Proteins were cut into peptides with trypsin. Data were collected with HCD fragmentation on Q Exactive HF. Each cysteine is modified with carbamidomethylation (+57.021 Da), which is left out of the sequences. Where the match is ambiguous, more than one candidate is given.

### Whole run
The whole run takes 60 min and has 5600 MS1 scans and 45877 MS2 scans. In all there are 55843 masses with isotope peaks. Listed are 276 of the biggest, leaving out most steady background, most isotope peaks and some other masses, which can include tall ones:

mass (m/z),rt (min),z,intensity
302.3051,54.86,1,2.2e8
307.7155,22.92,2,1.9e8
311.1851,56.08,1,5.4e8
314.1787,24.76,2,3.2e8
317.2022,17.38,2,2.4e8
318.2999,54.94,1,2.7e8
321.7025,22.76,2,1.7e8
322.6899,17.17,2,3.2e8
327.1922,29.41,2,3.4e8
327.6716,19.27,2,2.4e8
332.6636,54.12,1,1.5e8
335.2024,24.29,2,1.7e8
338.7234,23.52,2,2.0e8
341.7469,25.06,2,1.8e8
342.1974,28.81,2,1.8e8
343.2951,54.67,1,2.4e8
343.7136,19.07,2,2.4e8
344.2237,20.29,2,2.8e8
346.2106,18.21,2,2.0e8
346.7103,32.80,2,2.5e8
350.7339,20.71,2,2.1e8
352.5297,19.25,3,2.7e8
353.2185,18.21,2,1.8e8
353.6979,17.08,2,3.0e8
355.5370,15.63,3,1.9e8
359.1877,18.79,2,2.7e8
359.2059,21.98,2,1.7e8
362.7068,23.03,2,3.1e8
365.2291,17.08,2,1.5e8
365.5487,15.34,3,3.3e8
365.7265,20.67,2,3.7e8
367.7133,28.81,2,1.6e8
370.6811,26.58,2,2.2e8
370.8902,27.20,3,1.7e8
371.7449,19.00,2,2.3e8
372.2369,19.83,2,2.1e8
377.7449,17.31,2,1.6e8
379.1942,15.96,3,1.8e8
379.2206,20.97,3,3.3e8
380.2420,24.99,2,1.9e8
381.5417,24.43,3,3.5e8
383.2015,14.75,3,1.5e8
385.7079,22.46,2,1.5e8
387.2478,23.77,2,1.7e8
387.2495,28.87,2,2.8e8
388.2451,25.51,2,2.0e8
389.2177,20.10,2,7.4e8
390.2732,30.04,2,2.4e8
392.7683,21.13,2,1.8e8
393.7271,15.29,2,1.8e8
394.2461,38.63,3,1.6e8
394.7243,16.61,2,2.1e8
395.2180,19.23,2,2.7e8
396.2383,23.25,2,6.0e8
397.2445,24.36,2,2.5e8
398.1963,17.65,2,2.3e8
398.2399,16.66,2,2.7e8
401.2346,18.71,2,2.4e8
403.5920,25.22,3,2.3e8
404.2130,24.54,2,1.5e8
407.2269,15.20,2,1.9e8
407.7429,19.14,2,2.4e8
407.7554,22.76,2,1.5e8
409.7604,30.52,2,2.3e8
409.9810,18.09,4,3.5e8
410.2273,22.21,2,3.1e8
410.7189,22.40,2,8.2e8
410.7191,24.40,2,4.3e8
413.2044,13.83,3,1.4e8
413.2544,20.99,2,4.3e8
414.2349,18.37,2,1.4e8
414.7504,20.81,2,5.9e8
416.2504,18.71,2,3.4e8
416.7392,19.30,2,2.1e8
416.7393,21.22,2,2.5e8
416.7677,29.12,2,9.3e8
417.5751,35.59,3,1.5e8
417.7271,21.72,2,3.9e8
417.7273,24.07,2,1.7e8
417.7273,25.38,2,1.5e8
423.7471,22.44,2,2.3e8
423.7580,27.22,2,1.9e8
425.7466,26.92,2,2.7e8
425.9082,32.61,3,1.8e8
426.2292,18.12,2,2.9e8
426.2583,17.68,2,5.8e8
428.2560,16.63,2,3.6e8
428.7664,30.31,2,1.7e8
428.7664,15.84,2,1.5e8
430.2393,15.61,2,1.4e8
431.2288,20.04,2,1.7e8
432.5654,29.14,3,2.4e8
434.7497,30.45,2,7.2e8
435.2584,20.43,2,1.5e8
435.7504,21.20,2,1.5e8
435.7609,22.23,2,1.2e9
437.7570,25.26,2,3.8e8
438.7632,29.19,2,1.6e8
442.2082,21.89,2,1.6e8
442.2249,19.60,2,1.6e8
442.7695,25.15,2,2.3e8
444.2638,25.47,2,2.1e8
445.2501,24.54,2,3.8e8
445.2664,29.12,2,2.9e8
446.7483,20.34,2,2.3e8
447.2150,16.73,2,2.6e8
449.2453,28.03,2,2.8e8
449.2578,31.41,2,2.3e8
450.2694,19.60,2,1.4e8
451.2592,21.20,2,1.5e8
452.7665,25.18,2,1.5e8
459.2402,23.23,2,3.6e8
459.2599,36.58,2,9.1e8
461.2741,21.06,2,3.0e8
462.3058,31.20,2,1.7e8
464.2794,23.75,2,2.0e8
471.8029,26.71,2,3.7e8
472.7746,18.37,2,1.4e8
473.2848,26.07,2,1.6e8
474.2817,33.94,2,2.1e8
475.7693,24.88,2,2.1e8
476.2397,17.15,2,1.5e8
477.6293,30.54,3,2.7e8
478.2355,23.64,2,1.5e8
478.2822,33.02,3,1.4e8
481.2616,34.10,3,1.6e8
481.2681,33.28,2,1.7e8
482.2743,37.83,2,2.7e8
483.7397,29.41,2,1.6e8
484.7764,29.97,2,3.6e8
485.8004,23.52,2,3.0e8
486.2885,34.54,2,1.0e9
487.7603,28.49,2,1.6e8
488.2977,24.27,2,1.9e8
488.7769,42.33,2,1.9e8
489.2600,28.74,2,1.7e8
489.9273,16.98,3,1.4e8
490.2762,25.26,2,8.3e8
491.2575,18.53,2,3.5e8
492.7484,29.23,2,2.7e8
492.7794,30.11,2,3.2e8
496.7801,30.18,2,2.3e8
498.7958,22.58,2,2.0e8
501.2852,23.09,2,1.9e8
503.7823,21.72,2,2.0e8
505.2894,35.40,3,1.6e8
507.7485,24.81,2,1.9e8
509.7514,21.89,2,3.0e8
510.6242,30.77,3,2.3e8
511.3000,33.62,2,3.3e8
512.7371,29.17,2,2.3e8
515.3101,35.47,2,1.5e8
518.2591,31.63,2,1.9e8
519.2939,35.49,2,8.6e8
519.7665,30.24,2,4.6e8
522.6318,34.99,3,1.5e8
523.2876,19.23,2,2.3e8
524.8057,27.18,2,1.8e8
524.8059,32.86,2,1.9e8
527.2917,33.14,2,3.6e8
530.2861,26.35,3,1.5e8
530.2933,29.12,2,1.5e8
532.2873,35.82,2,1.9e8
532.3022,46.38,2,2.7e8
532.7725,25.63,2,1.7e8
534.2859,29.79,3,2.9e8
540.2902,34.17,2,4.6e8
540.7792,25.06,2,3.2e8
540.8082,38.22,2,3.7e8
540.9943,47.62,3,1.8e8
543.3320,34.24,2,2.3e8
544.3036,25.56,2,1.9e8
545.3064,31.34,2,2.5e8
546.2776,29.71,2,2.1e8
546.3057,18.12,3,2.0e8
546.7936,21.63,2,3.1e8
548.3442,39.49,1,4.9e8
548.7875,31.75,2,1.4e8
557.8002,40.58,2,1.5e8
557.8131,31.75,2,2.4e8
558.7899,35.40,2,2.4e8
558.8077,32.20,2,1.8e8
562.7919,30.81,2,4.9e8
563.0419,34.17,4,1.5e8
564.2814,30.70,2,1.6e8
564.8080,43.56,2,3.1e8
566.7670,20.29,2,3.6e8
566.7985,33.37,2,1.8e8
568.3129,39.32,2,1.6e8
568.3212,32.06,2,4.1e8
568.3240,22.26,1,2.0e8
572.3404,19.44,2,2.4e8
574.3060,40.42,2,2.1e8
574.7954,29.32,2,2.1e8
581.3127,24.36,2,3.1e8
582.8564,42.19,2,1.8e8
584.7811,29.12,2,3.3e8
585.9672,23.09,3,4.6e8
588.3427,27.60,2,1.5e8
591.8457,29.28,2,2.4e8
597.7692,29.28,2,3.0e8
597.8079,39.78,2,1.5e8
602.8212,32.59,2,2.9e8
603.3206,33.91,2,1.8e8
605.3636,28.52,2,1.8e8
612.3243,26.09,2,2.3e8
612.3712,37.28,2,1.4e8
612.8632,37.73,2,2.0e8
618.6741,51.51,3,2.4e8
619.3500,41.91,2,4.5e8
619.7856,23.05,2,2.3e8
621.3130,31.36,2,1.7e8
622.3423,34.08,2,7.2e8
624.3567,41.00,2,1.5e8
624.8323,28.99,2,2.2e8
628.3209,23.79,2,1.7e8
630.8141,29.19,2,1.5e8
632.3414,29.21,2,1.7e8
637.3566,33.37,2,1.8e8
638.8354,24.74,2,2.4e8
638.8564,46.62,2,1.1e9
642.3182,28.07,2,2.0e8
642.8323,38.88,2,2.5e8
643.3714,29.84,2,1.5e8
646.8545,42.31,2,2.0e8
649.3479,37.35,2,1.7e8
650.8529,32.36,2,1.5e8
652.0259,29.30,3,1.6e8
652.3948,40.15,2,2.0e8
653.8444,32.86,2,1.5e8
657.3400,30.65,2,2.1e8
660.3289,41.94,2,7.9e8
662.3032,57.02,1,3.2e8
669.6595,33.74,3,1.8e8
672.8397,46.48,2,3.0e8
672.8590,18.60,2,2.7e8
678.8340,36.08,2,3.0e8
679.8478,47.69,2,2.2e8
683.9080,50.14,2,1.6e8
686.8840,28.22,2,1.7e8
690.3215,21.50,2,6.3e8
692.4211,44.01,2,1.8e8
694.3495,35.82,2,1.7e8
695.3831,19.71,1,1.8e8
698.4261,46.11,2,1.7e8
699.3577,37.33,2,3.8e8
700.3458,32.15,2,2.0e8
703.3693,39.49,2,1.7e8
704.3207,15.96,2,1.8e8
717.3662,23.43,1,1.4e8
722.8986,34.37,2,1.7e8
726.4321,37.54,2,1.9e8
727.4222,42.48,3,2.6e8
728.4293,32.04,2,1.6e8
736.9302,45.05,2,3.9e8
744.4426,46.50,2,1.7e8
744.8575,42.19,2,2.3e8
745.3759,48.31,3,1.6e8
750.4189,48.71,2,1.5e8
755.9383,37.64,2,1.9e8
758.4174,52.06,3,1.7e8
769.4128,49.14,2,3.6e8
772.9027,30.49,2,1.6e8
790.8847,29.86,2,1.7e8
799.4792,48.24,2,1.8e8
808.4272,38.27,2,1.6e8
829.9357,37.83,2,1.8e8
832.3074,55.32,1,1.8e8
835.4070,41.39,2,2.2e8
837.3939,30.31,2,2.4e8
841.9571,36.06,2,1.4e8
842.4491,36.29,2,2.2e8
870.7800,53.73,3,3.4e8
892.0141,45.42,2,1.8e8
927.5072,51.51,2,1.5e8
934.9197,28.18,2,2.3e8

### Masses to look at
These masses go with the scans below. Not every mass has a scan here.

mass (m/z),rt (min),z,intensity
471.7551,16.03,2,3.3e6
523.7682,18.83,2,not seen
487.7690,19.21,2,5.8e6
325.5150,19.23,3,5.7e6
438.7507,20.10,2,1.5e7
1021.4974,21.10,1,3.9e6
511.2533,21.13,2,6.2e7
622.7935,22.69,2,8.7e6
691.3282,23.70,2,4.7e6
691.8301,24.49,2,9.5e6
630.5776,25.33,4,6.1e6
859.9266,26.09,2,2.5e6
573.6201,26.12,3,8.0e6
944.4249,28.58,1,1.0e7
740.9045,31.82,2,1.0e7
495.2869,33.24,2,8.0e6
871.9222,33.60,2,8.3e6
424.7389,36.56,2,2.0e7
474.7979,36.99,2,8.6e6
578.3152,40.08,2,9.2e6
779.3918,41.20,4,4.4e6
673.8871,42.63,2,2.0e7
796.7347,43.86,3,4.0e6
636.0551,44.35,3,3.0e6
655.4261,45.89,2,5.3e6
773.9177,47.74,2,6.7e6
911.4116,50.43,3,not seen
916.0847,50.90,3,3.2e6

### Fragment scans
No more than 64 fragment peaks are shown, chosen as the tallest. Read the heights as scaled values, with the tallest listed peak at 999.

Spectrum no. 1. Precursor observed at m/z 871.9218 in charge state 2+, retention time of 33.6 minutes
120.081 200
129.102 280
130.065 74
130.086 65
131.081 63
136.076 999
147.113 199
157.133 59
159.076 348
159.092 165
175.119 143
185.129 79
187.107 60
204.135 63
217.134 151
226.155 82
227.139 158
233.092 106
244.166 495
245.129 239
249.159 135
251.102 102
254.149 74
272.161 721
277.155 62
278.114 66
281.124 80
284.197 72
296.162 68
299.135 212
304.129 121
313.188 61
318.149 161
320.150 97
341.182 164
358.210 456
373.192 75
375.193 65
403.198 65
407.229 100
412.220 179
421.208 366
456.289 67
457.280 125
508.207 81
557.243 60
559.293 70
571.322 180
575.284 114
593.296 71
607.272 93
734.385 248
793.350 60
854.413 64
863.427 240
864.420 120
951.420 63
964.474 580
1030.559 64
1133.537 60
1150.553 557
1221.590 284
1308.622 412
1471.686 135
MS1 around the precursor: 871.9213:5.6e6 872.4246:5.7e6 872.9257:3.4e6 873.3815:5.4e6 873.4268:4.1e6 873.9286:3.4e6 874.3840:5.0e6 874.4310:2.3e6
Possible peptides:
1) TGLYSAWTEYNVNPK: 99%
Annotation:
  129.102 y(1)-18
  130.086 y(1)-17
  131.081 a(2)
  136.076 imm. Y
  147.113 y(1)
  159.076 b(2)
  159.092 imm. W
  226.155 y(2)-18
  227.139 y(2)-17
  233.092 internal YS-18
  244.166 y(2)
  249.159 internal LY-28
  251.102 internal YS
  254.149 b(3)-18
  272.161 b(3)
  277.155 internal LY
  278.114 internal YN
  341.182 y(3)-17
  358.210 y(3)
  421.208 internal GLYS
  457.280 y(4)
  508.207 internal TEYN
  571.322 y(5)
  575.284 b(6)-18
  593.296 b(6)
  734.385 y(6)
  863.427 y(7)
  964.474 y(8)
  1133.537 y(9)-17
  1150.553 y(9)
  1221.590 y(10)
  1308.622 y(11)
  1471.686 y(12)

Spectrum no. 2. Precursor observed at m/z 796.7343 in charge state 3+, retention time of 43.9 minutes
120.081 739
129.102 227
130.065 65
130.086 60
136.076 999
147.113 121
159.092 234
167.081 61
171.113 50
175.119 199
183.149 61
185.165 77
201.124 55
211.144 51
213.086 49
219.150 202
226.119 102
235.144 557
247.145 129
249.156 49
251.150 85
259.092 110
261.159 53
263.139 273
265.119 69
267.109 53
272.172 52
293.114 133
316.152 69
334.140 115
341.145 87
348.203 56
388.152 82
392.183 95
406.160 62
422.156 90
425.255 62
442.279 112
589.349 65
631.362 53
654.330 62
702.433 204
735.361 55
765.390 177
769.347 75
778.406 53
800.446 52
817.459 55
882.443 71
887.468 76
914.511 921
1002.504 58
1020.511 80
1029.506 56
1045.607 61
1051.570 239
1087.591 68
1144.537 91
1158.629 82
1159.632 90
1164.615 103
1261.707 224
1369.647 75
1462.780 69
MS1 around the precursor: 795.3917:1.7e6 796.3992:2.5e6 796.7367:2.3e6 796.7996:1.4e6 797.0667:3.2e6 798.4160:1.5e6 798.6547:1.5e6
Possible peptides:
1) VYEEFAWSNPLHPDIFPGLR isolated at M+1: 99%
Annotation:
  120.081 imm. F
  136.076 imm. Y
  159.092 imm. W
  171.113 internal GL
  175.119 y(1)
  183.149 internal PL-28
  211.144 internal PL
  213.086 internal PD
  235.144 a(2)
  251.150 internal LH
  259.092 internal EE
  261.159 internal IF
  263.139 b(2)
  265.119 internal YE-28
  293.114 internal YE
  348.203 internal PLH
  388.152 internal EEF-18
  392.183 b(3)
  406.160 internal EEF
  422.156 internal YEE
  425.255 y(4)-17
  442.279 y(4)
  589.349 y(5)
  631.362 y(11)^2
  702.433 y(6)
  817.459 y(7)
  914.511 y(8)
  1051.570 y(9)
  1261.707 y(11)
  1462.780 y(13)

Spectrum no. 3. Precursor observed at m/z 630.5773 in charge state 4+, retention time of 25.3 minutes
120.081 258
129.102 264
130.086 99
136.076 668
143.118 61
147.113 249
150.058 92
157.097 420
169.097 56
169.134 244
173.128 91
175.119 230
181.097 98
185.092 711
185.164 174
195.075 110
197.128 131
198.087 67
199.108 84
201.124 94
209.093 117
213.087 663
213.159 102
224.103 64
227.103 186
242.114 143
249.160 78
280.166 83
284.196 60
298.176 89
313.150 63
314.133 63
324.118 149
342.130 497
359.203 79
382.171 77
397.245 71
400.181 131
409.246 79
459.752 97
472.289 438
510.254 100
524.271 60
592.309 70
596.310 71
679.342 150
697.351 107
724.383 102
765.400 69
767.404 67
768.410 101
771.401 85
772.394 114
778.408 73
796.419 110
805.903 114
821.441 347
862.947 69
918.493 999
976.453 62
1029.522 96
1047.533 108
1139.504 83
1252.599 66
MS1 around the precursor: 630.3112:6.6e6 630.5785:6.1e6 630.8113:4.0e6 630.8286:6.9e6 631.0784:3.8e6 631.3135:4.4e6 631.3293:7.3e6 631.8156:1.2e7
Possible peptides:
1) SPGSAPVTVIYYNDKRPSDIPSR: 99%
Annotation:
  136.076 imm. Y
  157.097 a(2)
  175.119 y(1)
  185.092 b(2)
  224.103 b(3)-18
  242.114 b(3)
  280.166 internal PVT-18
  298.176 internal PVT
  313.150 internal PGSA
  359.203 y(3)
  382.171 b(5)-18
  397.245 internal PVTV
  400.181 b(5)
  472.289 y(4)
  510.254 internal PSDIP
  596.310 b(7)
  679.342 b(8)-18
  697.351 b(8)
  771.401 y(7)
  778.408 b(9)-18
  796.419 b(9)
  805.903 y(13)^2
Probably mixed in: DPEPPSIDYVK (2+), giving y(1) 147.113, b(2) 213.087, b(3) 342.130, y(3) 409.246, y(4) 524.271, y(6) 724.383, y(7) 821.441, y(8) 918.493, y(9) 1047.533

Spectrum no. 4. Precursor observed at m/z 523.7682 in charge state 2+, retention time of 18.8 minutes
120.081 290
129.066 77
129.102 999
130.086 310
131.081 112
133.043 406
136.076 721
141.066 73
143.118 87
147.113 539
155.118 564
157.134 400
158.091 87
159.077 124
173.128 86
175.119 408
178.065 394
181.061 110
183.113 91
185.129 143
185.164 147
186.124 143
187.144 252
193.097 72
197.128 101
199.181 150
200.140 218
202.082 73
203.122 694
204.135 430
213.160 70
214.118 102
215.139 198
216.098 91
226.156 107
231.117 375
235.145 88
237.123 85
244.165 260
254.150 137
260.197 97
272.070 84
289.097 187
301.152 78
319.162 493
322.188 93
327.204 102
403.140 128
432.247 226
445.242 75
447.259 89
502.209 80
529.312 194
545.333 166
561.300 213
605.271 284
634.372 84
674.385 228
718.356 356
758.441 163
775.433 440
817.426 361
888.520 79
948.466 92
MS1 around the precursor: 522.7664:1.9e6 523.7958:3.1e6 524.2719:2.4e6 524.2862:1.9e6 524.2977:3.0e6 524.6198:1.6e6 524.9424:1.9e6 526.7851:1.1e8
Possible peptides:
1) CQNVLLN[+0.9840]GK: 99%
Annotation:
  129.102 y(1)-18
  130.086 y(1)-17
  133.043 a(1)
  147.113 y(1)
  186.124 y(2)-18
  204.135 y(2)
  272.070 b(2)-17
  289.097 b(2)
  301.152 y(3)-18
  319.162 y(3)
  327.204 internal NVL
  403.140 b(3)
  432.247 y(4)
  502.209 b(4)
  545.333 y(5)
  758.441 y(7)

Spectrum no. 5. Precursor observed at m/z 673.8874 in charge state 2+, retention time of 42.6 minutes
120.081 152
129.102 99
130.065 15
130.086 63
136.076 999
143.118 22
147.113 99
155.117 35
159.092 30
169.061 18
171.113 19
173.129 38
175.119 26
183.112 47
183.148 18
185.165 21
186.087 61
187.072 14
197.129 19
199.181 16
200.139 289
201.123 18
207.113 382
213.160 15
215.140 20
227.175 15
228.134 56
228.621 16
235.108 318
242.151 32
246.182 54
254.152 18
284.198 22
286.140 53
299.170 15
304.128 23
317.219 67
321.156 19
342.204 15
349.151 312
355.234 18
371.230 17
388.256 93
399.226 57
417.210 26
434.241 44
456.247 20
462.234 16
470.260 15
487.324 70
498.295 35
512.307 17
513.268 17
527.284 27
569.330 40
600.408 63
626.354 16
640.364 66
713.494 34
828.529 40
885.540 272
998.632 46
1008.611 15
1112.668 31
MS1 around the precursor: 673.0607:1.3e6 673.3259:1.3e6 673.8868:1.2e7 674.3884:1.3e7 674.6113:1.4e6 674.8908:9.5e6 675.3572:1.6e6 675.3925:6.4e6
Possible peptides:
1) YANIGDIIVAAVK: 99%
Annotation:
  129.102 y(1)-18
  130.086 y(1)-17
  136.076 imm. Y
  143.118 internal IG-28
  147.113 y(1)
  171.113 internal IG
  185.165 internal IV-28
  186.087 internal AN
  199.181 internal II-28
  200.139 internal NI-28
  207.113 a(2)
  213.160 internal IV
  227.175 internal II
  228.134 internal NI
  235.108 b(2)
  242.151 internal VAA
  246.182 y(2)
  284.198 internal IVA
  286.140 internal IGD
  299.170 internal ANI
  317.219 y(3)
  321.156 a(3)
  342.204 internal DII
  349.151 b(3)
  355.234 internal IVAA
  371.230 y(4)-17
  388.256 y(4)
  399.226 internal IGDI
  434.241 a(4)
  462.234 b(4)
  487.324 y(5)
  600.408 y(6)
  713.494 y(7)
  885.540 y(9)
  998.632 y(10)
  1112.668 y(11)

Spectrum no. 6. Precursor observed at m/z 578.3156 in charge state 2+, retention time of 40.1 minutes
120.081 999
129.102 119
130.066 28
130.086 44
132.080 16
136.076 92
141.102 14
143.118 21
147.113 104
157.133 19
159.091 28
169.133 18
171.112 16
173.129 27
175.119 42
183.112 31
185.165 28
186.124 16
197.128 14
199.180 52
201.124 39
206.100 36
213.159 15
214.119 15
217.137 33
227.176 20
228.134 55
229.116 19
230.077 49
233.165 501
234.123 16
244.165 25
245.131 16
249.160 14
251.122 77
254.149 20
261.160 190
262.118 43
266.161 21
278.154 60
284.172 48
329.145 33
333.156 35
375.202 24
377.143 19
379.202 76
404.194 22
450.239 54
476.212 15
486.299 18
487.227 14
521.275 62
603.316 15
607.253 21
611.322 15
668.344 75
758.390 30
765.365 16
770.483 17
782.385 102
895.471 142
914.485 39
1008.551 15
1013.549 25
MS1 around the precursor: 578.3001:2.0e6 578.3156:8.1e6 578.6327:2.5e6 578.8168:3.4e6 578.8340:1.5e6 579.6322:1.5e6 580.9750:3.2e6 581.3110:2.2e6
Possible peptides:
1) FLLNFAATMK: 99%
Annotation:
  120.081 imm. F
  129.102 y(1)-18
  130.086 y(1)-17
  147.113 y(1)
  199.180 internal LL-28
  227.176 internal LL
  228.134 internal LN
  233.165 a(2)
  234.123 internal NF-28
  261.160 b(2)
  262.118 internal NF
  278.154 y(2)
  333.156 internal NFA
  375.202 internal LNF
  379.202 y(3)
  404.194 internal NFAA
  450.239 y(4)
  521.275 y(5)
  668.344 y(6)
  765.365 y(7)-17
  782.385 y(7)
  895.471 y(8)
  1008.551 y(9)

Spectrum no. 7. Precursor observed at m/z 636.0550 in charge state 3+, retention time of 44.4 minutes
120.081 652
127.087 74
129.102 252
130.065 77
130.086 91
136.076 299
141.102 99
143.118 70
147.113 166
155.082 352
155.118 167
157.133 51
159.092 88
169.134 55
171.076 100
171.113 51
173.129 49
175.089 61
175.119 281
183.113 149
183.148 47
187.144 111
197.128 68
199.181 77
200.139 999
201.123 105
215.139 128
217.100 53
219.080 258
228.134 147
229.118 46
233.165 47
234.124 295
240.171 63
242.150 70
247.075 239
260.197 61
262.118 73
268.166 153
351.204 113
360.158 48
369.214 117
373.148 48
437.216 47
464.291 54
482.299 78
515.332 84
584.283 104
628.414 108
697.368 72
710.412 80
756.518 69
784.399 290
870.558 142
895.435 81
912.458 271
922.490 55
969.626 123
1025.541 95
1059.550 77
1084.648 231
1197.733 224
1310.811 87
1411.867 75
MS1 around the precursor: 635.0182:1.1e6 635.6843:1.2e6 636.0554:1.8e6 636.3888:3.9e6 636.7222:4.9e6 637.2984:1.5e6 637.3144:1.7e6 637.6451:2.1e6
Possible peptides:
1) NIPGITLLDVNKLNLLR: 99%
Annotation:
  175.119 y(1)
  200.139 a(2)
  228.134 b(2)
  268.166 internal IPG
  369.214 internal PGIT
  482.299 internal PGITL
  515.332 y(4)
  628.414 y(5)
  870.558 y(7)
  969.626 y(8)
  1084.648 y(9)
  1197.733 y(10)
  1310.811 y(11)
  1411.867 y(12)

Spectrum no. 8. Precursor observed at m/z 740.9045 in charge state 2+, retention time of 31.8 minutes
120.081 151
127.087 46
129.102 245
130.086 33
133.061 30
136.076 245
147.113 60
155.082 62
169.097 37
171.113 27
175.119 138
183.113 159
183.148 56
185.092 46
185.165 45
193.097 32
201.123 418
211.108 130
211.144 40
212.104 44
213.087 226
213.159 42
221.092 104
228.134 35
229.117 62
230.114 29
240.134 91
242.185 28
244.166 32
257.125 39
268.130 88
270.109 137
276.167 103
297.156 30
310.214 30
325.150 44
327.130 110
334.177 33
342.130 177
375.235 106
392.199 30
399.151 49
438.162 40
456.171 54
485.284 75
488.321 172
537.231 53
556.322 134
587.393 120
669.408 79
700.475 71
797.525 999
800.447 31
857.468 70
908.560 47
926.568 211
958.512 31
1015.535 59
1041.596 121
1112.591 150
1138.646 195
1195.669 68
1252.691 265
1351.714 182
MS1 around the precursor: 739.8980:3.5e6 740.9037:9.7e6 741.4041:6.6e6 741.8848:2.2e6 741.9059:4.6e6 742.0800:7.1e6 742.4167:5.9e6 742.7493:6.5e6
Possible peptides:
1) EVGGPDEPIVLVTR: 99%
Annotation:
  127.087 internal GP-28
  155.082 internal GP
  175.119 y(1)
  183.148 internal PI-28
  185.092 internal PD-28
  185.165 internal IV-28
  201.123 a(2)
  211.108 b(2)-18
  211.144 internal PI
  212.104 internal GGP
  213.087 internal PD
  213.159 internal IV
  229.117 b(2)
  268.130 b(3)-18
  270.109 internal GPD
  276.167 y(2)
  310.214 internal PIV
  325.150 b(4)-18
  327.130 internal GGPD
  342.130 internal PDE
  375.235 y(3)
  399.151 internal GPDE
  488.321 y(4)
  537.231 b(6)-18
  587.393 y(5)
  700.475 y(6)
  797.525 y(7)
  908.560 y(8)-18
  926.568 y(8)
  1041.596 y(9)
  1138.646 y(10)
  1195.669 y(11)
  1252.691 y(12)

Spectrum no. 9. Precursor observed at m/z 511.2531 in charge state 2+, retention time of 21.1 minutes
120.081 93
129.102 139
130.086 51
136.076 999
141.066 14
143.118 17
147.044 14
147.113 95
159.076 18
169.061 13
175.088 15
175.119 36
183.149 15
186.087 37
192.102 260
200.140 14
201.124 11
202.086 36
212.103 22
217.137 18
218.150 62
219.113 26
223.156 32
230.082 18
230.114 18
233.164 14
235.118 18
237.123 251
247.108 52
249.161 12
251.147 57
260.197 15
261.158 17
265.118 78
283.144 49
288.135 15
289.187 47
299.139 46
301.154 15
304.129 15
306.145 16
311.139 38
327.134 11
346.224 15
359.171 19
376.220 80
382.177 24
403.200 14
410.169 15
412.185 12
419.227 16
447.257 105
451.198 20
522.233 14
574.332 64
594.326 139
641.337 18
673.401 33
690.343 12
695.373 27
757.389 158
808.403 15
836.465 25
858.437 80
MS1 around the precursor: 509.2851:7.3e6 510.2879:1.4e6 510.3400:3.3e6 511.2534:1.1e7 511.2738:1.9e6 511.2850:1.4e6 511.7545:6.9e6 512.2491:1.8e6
Possible peptides:
1) YTYFASAAK: 99%
Annotation:
  120.081 imm. F
  129.102 y(1)-18
  130.086 y(1)-17
  136.076 imm. Y
  141.066 internal AS-18
  147.113 y(1)
  159.076 internal AS
  200.140 y(2)-18
  201.124 y(2)-17
  212.103 internal ASA-18
  218.150 y(2)
  219.113 internal FA
  230.114 internal ASA
  237.123 a(2)
  247.108 b(2)-18
  265.118 b(2)
  283.144 internal YF-28
  288.135 internal FAS-18
  289.187 y(3)
  306.145 internal FAS
  311.139 internal YF
  376.220 y(4)
  382.177 internal YFA
  410.169 b(3)-18
  412.185 internal TYF
  447.257 y(5)
  594.326 y(6)
  757.389 y(7)
  858.437 y(8)

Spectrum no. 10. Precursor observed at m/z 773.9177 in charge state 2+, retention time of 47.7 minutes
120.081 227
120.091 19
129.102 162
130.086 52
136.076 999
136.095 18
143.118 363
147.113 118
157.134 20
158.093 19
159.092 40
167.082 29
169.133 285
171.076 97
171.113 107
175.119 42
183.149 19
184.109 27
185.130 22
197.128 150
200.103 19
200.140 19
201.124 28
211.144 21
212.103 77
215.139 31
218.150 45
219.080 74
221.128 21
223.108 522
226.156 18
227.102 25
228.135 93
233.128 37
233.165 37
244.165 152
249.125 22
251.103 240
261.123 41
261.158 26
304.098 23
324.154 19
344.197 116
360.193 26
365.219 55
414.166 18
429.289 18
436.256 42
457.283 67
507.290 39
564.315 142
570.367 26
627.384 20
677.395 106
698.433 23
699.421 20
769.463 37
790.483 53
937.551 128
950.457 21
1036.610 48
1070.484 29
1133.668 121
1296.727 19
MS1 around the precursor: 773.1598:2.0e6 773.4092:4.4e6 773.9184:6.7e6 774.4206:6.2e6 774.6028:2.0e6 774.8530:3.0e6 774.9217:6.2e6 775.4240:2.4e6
Possible peptides:
1) SYYPVFLLGAAFAK: 99%
Annotation:
  120.081 imm. F
  129.102 y(1)-18
  130.086 y(1)-17
  136.076 imm. Y
  143.118 internal LG-28
  147.113 y(1)
  169.133 internal PV-28
  171.113 internal LG
  197.128 internal PV
  200.103 internal GAA
  200.140 y(2)-18
  201.124 y(2)-17
  218.150 y(2)
  223.108 a(2)
  233.128 internal YP-28
  233.165 internal FL-28
  251.103 b(2)
  261.123 internal YP
  261.158 internal FL
  344.197 internal PVF
  360.193 internal YPV
  365.219 y(3)
  414.166 b(3)
  436.256 y(4)
  457.283 internal PVFL
  507.290 y(5)
  564.315 y(6)
  570.367 internal PVFLL
  627.384 internal PVFLLG
  677.395 y(7)
  790.483 y(8)
  937.551 y(9)
  1036.610 y(10)
  1133.668 y(11)
  1296.727 y(12)

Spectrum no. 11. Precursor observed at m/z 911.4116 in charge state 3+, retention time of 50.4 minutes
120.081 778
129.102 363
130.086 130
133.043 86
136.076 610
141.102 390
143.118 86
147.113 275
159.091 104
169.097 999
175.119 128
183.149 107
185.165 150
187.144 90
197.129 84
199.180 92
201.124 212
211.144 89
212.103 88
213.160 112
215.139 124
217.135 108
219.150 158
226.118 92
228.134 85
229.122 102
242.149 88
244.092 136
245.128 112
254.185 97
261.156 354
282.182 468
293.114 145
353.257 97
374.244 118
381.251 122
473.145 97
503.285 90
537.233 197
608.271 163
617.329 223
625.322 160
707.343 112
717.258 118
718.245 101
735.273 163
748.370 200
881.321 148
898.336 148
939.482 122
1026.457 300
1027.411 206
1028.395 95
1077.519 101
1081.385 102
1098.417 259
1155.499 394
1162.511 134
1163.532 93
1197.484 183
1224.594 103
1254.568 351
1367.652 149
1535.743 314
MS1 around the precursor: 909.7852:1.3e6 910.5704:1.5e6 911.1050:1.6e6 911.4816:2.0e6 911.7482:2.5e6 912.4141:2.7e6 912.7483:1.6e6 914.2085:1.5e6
Possible peptides:
1) ESCNPFYEAVPAIVEDYMNEINK: 99%
Annotation:
  120.081 imm. F
  129.102 y(1)-18
  130.086 y(1)-17
  133.043 imm. C(cam)
  136.076 imm. Y
  141.102 internal PA-28
  147.113 y(1)
  169.097 internal PA
  185.165 internal IV-28
  197.129 internal VP
  212.103 internal NP
  213.160 internal IV
  217.135 internal PF-28
  228.134 internal IN
  244.092 internal NE
  245.128 internal PF
  261.156 y(2)
  282.182 internal PAI
  293.114 internal YE
  374.244 y(3)
  381.251 internal VPAI
  473.145 b(4)-18
  503.285 y(4)
  537.233 internal PFYE
  608.271 internal PFYEA
  617.329 y(5)
  625.322 internal PAIVED
  707.343 internal PFYEAV
  717.258 b(6)-18
  718.245 b(6)-17
  735.273 b(6)
  748.370 y(6)
  881.321 b(7)-17
  898.336 b(7)
  1026.457 y(8)
  1081.385 b(9)-17
  1098.417 b(9)
  1155.499 y(9)
  1197.484 b(10)
  1254.568 y(10)
  1367.652 y(11)
  1535.743 y(13)

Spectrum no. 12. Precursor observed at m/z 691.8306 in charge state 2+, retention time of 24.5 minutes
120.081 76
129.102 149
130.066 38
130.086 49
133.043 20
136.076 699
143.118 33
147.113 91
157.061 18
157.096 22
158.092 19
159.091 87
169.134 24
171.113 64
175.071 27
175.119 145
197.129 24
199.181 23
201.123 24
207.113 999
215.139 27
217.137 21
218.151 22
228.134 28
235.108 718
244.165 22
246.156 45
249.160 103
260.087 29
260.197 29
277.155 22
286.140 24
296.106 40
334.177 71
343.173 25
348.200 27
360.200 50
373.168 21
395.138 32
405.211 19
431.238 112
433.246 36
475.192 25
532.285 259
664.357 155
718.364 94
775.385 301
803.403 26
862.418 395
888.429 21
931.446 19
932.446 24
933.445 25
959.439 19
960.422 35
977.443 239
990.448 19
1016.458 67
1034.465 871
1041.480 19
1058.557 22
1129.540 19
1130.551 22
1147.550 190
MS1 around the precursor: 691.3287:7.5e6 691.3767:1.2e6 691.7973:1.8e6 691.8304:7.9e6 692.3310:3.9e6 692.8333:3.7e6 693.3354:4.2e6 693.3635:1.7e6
Possible peptides:
1) AYIGDSGWTANAR isolated at M+1: 99%
Annotation:
  136.076 imm. Y
  143.118 internal IG-28
  158.092 y(1)-17
  159.091 imm. W
  171.113 internal IG
  175.119 y(1)
  207.113 a(2)
  235.108 b(2)
  246.156 y(2)
  249.160 internal YI-28
  260.087 internal GDS
  277.155 internal YI
  286.140 internal IGD
  334.177 internal YIG
  343.173 y(3)-17
  360.200 y(3)
  405.211 b(4)
  431.238 y(4)
  532.285 y(5)
  718.364 y(6)
  775.385 y(7)
  862.418 y(8)
  959.439 y(9)-18
  960.422 y(9)-17
  977.443 y(9)
  1016.458 y(10)-18
  1034.465 y(10)
  1129.540 y(11)-18
  1130.551 y(11)-18 isotope
  1147.550 y(11)

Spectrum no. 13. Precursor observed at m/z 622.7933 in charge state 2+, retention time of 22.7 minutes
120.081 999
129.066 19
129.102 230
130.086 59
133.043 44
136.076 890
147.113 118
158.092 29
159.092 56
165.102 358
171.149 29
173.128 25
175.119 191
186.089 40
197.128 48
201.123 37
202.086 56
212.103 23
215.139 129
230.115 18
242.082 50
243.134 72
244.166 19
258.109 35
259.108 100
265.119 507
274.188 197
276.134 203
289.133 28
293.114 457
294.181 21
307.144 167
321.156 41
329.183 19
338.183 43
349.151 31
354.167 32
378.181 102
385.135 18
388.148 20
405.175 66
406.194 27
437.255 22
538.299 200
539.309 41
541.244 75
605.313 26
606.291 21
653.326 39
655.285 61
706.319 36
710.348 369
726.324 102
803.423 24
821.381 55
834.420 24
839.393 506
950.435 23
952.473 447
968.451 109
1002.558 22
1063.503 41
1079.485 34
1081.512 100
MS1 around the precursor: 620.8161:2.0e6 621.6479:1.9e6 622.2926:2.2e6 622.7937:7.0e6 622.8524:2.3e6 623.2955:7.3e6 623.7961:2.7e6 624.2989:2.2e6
Possible peptides:
1) YEIEGDTVYR: 99%
Annotation:
  136.076 imm. Y
  158.092 y(1)-17
  173.128 internal TV-28
  175.119 y(1)
  201.123 internal TV
  215.139 internal EI-28
  243.134 internal EI
  265.119 a(2)
  293.114 b(2)
  321.156 y(2)-17
  338.183 y(2)
  406.194 b(3)
  437.255 y(3)
  538.299 y(4)
  653.326 y(5)
  710.348 y(6)
  821.381 y(7)-18
  839.393 y(7)
  952.473 y(8)
  1063.503 y(9)-18
  1081.512 y(9)

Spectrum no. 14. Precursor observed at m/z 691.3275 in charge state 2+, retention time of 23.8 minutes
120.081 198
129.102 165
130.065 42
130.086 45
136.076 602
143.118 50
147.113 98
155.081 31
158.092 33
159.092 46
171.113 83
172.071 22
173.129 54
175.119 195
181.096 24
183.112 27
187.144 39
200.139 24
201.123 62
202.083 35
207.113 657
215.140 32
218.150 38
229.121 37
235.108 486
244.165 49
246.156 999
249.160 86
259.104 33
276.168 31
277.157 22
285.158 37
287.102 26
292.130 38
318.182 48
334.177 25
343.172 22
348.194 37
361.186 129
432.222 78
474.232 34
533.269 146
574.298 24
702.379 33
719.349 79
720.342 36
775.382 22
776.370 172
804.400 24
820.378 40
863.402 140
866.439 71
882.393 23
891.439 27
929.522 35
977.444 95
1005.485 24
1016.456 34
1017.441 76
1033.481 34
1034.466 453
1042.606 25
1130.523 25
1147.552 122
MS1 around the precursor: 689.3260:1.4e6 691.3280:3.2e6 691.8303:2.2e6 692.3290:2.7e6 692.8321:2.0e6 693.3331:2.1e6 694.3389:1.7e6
Possible peptides:
1) AYIGDSGWTANAR: 80%
2) something unlisted: 20%
Annotation:
  136.076 imm. Y
  143.118 internal IG-28
  158.092 y(1)-17
  159.092 imm. W
  171.113 internal IG
  175.119 y(1)
  207.113 a(2)
  235.108 b(2)
  246.156 y(2)
  249.160 internal YI-28
  277.157 internal YI
  334.177 internal YIG
  343.172 y(3)-17
  348.194 b(3)
  775.382 y(7)
  977.444 y(9)
  1016.456 y(10)-18
  1017.441 y(10)-17
  1034.466 y(10)
  1130.523 y(11)-17
  1147.552 y(11)

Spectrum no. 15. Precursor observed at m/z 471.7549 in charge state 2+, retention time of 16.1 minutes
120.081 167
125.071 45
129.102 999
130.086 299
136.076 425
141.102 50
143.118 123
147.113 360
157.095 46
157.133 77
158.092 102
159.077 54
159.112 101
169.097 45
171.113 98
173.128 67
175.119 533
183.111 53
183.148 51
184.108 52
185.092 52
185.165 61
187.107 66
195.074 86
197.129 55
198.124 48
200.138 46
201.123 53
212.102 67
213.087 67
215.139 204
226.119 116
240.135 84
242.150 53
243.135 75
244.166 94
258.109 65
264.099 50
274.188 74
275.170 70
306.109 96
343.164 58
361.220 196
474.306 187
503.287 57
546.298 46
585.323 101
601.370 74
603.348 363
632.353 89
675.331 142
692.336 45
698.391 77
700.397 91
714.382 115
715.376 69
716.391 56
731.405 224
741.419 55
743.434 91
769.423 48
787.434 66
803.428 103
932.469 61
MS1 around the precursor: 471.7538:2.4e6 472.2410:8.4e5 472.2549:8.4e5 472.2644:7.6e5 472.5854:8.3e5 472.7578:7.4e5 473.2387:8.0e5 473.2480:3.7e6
Possible peptides:
1) NPQELSVR: 99%
Annotation:
  158.092 y(1)-17
  175.119 y(1)
  184.108 a(2)
  195.074 b(2)-17
  212.102 b(2)
  274.188 y(2)
  361.220 y(3)
  474.306 y(4)
  603.348 y(5)
  714.382 y(6)-17
  731.405 y(6)

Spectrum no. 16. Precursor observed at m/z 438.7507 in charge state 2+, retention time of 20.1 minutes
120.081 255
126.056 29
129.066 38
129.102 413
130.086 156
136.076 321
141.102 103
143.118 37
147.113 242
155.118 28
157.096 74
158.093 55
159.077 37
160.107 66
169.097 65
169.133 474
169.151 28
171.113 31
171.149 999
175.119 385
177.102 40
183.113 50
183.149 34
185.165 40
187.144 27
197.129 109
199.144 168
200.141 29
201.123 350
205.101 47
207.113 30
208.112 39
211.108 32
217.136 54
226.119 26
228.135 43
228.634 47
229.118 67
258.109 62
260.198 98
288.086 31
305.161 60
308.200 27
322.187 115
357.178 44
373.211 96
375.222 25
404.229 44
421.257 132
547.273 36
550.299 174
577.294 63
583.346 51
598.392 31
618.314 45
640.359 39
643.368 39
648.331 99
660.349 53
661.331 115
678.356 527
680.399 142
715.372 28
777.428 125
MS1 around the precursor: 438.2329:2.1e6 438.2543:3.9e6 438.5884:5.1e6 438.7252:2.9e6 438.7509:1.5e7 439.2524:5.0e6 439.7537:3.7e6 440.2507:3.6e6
Possible peptides:
1) VVQEVFR: 99%
Annotation:
  120.081 imm. F
  158.093 y(1)-17
  171.149 a(2)
  175.119 y(1)
  199.144 b(2)
  200.141 internal VQ-28
  201.123 internal EV-28
  211.108 internal EV-18
  228.135 internal VQ
  229.118 internal EV
  258.109 internal QE
  305.161 y(2)-17
  322.187 y(2)
  357.178 internal VQE
  404.229 y(3)-17
  421.257 y(3)
  550.299 y(4)
  660.349 y(5)-18
  661.331 y(5)-17
  678.356 y(5)
  777.428 y(6)

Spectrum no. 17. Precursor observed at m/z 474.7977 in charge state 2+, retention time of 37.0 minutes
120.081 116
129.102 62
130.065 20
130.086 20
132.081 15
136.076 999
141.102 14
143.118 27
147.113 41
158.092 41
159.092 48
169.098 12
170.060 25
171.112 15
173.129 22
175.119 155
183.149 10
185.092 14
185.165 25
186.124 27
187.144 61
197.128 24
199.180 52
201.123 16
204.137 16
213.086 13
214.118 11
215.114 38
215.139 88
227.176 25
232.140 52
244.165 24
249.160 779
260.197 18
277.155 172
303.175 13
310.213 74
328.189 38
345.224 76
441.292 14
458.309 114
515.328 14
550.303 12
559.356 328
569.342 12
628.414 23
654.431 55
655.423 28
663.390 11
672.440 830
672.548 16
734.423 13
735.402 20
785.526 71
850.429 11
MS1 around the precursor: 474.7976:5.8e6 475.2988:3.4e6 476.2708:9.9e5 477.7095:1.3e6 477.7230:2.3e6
Possible peptides:
1) YILTLLGR: 99%
Annotation:
  136.076 imm. Y
  143.118 internal LG-28
  158.092 y(1)-17
  171.112 internal LG
  175.119 y(1)
  187.144 internal LT-28
  197.128 internal LT-18
  199.180 internal IL-28
  215.114 y(2)-17
  215.139 internal LT
  227.176 internal IL
  232.140 y(2)
  249.160 a(2)
  277.155 b(2)
  345.224 y(3)
  458.309 y(4)
  559.356 y(5)
  654.431 y(6)-18
  672.440 y(6)
  785.526 y(7)

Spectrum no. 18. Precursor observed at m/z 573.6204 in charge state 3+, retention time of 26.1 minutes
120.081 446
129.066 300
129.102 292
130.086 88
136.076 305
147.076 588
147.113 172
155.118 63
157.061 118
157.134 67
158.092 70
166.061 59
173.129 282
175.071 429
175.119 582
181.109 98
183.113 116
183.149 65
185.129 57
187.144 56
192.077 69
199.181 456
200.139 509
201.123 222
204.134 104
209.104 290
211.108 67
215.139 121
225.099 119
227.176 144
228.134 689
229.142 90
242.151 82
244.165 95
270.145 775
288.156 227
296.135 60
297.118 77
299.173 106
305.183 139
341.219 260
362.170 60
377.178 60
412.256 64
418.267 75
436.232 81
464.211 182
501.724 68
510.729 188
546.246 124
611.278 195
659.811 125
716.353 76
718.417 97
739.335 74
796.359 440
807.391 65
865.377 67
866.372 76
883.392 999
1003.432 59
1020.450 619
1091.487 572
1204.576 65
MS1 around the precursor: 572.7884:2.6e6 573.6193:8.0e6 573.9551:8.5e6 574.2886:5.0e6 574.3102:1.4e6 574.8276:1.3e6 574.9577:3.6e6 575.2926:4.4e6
Possible peptides:
1) SSLINIAHSGQFSSDR: 99%
Annotation:
  120.081 imm. F
  147.076 a(2)
  157.061 b(2)-18
  157.134 internal IA-28
  158.092 y(1)-17
  173.129 internal SL-28
  175.071 b(2)
  175.119 y(1)
  181.109 internal AH-28
  183.113 internal SL-18
  185.129 internal IA
  199.181 internal LI-28
  200.139 internal IN-28
  201.123 internal SL
  209.104 internal AH
  225.099 internal HS
  227.176 internal LI
  228.134 internal IN
  270.145 b(3)-18
  288.156 b(3)
  296.135 internal AHS
  299.173 internal NIA
  341.219 internal LIN
  377.178 y(3)
  412.256 internal INIA
  436.232 internal NIAH
  464.211 y(4)
  501.724 y(9)-18^2
  510.729 y(9)^2
  546.246 y(10)^2
  611.278 y(5)
  659.811 y(12)^2
  716.353 y(13)^2
  739.335 y(6)
  796.359 y(7)
  865.377 y(8)-18
  866.372 y(8)-17
  883.392 y(8)
  1003.432 y(9)-17
  1020.450 y(9)
  1091.487 y(10)
  1204.576 y(11)

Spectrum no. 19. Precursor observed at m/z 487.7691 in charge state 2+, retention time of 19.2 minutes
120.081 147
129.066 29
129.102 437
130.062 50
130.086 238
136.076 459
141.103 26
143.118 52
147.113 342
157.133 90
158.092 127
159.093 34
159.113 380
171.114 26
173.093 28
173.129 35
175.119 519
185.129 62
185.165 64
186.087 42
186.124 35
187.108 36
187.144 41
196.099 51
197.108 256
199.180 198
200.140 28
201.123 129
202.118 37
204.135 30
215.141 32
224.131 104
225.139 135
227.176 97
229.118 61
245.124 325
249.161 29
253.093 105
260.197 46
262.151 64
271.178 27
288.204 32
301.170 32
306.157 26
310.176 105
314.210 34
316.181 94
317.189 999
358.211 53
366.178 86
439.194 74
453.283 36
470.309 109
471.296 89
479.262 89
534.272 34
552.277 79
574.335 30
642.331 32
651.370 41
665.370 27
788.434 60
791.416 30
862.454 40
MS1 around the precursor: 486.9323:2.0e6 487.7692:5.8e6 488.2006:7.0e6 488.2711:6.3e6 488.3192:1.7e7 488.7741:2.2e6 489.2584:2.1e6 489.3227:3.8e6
Possible peptides:
1) SVHDLIYK: 99%
Annotation:
  129.102 y(1)-18
  130.086 y(1)-17
  136.076 imm. Y
  147.113 y(1)
  159.113 a(2)
  187.108 b(2)
  199.180 internal LI-28
  201.123 internal DL-28
  227.176 internal LI
  229.118 internal DL
  253.093 internal HD
  306.157 b(3)-18
  310.176 y(2)
  317.189 y(5)-18^2
  366.178 internal HDL
  439.194 b(4)
  479.262 p-17^2
  534.272 b(5)-18
  552.277 b(5)
  651.370 y(5)
  665.370 b(6)
  788.434 y(6)

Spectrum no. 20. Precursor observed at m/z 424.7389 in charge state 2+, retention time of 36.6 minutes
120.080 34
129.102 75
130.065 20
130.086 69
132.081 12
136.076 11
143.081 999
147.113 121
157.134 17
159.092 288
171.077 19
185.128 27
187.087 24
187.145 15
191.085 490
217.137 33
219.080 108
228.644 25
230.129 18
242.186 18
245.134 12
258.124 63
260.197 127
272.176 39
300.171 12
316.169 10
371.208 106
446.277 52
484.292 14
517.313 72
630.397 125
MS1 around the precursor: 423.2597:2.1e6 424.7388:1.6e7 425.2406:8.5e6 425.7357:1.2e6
Possible peptides:
1) SMLAWLK: 99%
Annotation:
  129.102 y(1)-18
  130.086 y(1)-17
  147.113 y(1)
  157.134 internal LA-28
  159.092 imm. W
  185.128 internal LA
  191.085 a(2)
  217.137 internal ML-28
  219.080 b(2)
  230.129 internal AW-28
  242.186 y(2)-18
  245.134 internal ML
  258.124 internal AW
  260.197 y(2)
  272.176 internal WL-28
  300.171 internal WL
  316.169 internal MLA
  371.208 internal LAW
  446.277 y(3)
  484.292 internal LAWL
  517.313 y(4)
  630.397 y(5)

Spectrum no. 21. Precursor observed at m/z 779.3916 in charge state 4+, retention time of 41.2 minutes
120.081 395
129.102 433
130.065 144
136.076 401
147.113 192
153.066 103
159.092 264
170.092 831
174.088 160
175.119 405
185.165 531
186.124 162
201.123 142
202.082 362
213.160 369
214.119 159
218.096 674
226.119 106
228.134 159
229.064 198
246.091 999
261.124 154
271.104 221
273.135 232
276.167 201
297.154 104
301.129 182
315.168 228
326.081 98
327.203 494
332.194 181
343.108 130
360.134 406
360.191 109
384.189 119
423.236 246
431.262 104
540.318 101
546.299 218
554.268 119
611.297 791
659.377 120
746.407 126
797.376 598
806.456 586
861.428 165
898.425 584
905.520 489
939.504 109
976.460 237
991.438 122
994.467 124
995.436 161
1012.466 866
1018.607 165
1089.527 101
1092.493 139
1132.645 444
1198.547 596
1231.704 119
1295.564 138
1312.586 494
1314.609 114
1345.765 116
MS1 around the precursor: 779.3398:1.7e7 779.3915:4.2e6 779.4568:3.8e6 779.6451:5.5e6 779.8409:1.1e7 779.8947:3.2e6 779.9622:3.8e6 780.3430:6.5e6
Possible peptides:
1) NSIIGDEYRWPHVVPYVLDDSLDVNAK: 90%
Annotation:
  129.102 y(1)-18
  136.076 imm. Y
  147.113 y(1)
  159.092 imm. W
  174.088 a(2)
  201.123 y(2)-17
  202.082 b(2)
  297.154 b(3)-18
  315.168 b(3)
  332.194 y(3)
  431.262 y(4)
  659.377 y(6)
  746.407 y(7)
  861.428 y(8)
  976.460 y(9)
  1314.609 b(11)-17
Probably mixed in: NMNWNTWGMFTR (2+), giving y(1) 175.119, b(2) 246.091, y(2) 276.167, b(3) 360.134, y(3) 423.236, y(5) 611.297, y(6) 797.376, y(7) 898.425, y(8) 1012.466, y(9) 1198.547, y(10) 1312.586

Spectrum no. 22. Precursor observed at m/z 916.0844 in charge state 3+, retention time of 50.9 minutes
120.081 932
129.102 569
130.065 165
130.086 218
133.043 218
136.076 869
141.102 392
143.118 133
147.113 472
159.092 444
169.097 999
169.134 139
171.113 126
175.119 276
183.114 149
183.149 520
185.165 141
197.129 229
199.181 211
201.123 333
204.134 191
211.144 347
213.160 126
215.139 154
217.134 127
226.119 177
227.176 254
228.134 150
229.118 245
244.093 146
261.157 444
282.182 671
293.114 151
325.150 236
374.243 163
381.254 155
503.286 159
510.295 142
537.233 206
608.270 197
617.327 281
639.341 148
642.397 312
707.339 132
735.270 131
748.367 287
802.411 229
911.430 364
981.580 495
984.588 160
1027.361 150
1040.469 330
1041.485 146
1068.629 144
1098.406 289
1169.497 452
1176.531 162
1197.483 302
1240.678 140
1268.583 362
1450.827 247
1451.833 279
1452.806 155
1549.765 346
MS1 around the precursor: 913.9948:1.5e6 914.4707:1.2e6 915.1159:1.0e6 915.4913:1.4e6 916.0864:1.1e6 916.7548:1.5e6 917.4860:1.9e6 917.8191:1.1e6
Possible peptides: not identified

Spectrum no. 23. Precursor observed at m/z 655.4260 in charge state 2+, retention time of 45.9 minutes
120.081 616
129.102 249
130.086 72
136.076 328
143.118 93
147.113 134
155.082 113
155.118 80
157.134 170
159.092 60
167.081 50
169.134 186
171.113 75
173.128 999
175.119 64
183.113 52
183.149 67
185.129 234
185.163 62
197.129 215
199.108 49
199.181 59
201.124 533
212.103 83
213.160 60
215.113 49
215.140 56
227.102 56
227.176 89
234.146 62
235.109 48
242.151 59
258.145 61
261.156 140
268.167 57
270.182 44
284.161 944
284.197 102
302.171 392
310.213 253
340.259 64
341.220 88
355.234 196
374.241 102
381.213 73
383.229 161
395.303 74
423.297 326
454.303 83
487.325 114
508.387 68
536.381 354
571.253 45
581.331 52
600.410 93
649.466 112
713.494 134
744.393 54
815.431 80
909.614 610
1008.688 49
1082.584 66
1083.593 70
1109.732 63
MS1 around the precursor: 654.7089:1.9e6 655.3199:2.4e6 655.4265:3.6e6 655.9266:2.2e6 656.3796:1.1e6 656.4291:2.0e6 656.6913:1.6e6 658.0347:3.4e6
Possible peptides:
1) SLTVPVLLLINK: 99%
Annotation:
  129.102 y(1)-18
  130.086 y(1)-17
  147.113 y(1)
  169.134 internal VP-28
  173.128 a(2)
  183.113 b(2)-18
  197.129 internal VP
  199.181 internal LL-28
  201.124 b(2)
  213.160 internal VL
  215.140 internal LT
  227.176 internal LL
  261.156 y(2)
  284.161 b(3)-18
  302.171 b(3)
  310.213 internal PVL
  340.259 internal LLL
  341.220 internal LIN
  374.241 y(3)
  383.229 b(4)-18
  423.297 internal PVLL
  454.303 internal LLIN
  487.325 y(4)
  536.381 internal PVLLL
  600.410 y(5)
  649.466 internal PVLLLI
  713.494 y(6)
  909.614 y(8)
  1008.688 y(9)
  1109.732 y(10)

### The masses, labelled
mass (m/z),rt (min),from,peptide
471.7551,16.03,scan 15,NPQELSVR
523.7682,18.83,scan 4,CQNVLLN[+0.9840]GK
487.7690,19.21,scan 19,SVHDLIYK
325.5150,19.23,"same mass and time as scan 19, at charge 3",SVHDLIYK
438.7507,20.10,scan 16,VVQEVFR
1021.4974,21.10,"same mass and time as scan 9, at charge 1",YTYFASAAK
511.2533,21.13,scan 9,YTYFASAAK
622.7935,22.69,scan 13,YEIEGDTVYR
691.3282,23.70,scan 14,AYIGDSGWTANAR (uncertain)
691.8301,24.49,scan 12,AYIGDSGWTANAR isolated at M+1
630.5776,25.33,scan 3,SPGSAPVTVIYYNDKRPSDIPSR
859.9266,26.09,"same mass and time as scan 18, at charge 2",SSLINIAHSGQFSSDR
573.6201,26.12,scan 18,SSLINIAHSGQFSSDR
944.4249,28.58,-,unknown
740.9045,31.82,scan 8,EVGGPDEPIVLVTR
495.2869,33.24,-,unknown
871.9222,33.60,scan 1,TGLYSAWTEYNVNPK
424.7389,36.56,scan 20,SMLAWLK
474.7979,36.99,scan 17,YILTLLGR
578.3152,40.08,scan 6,FLLNFAATMK
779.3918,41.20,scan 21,NSIIGDEYRWPHVVPYVLDDSLDVNAK
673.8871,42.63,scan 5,YANIGDIIVAAVK
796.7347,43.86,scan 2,VYEEFAWSNPLHPDIFPGLR isolated at M+1
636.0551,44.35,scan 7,NIPGITLLDVNKLNLLR
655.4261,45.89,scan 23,SLTVPVLLLINK
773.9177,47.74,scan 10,SYYPVFLLGAAFAK
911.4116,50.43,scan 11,ESCNPFYEAVPAIVEDYMNEINK
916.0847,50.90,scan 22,unknown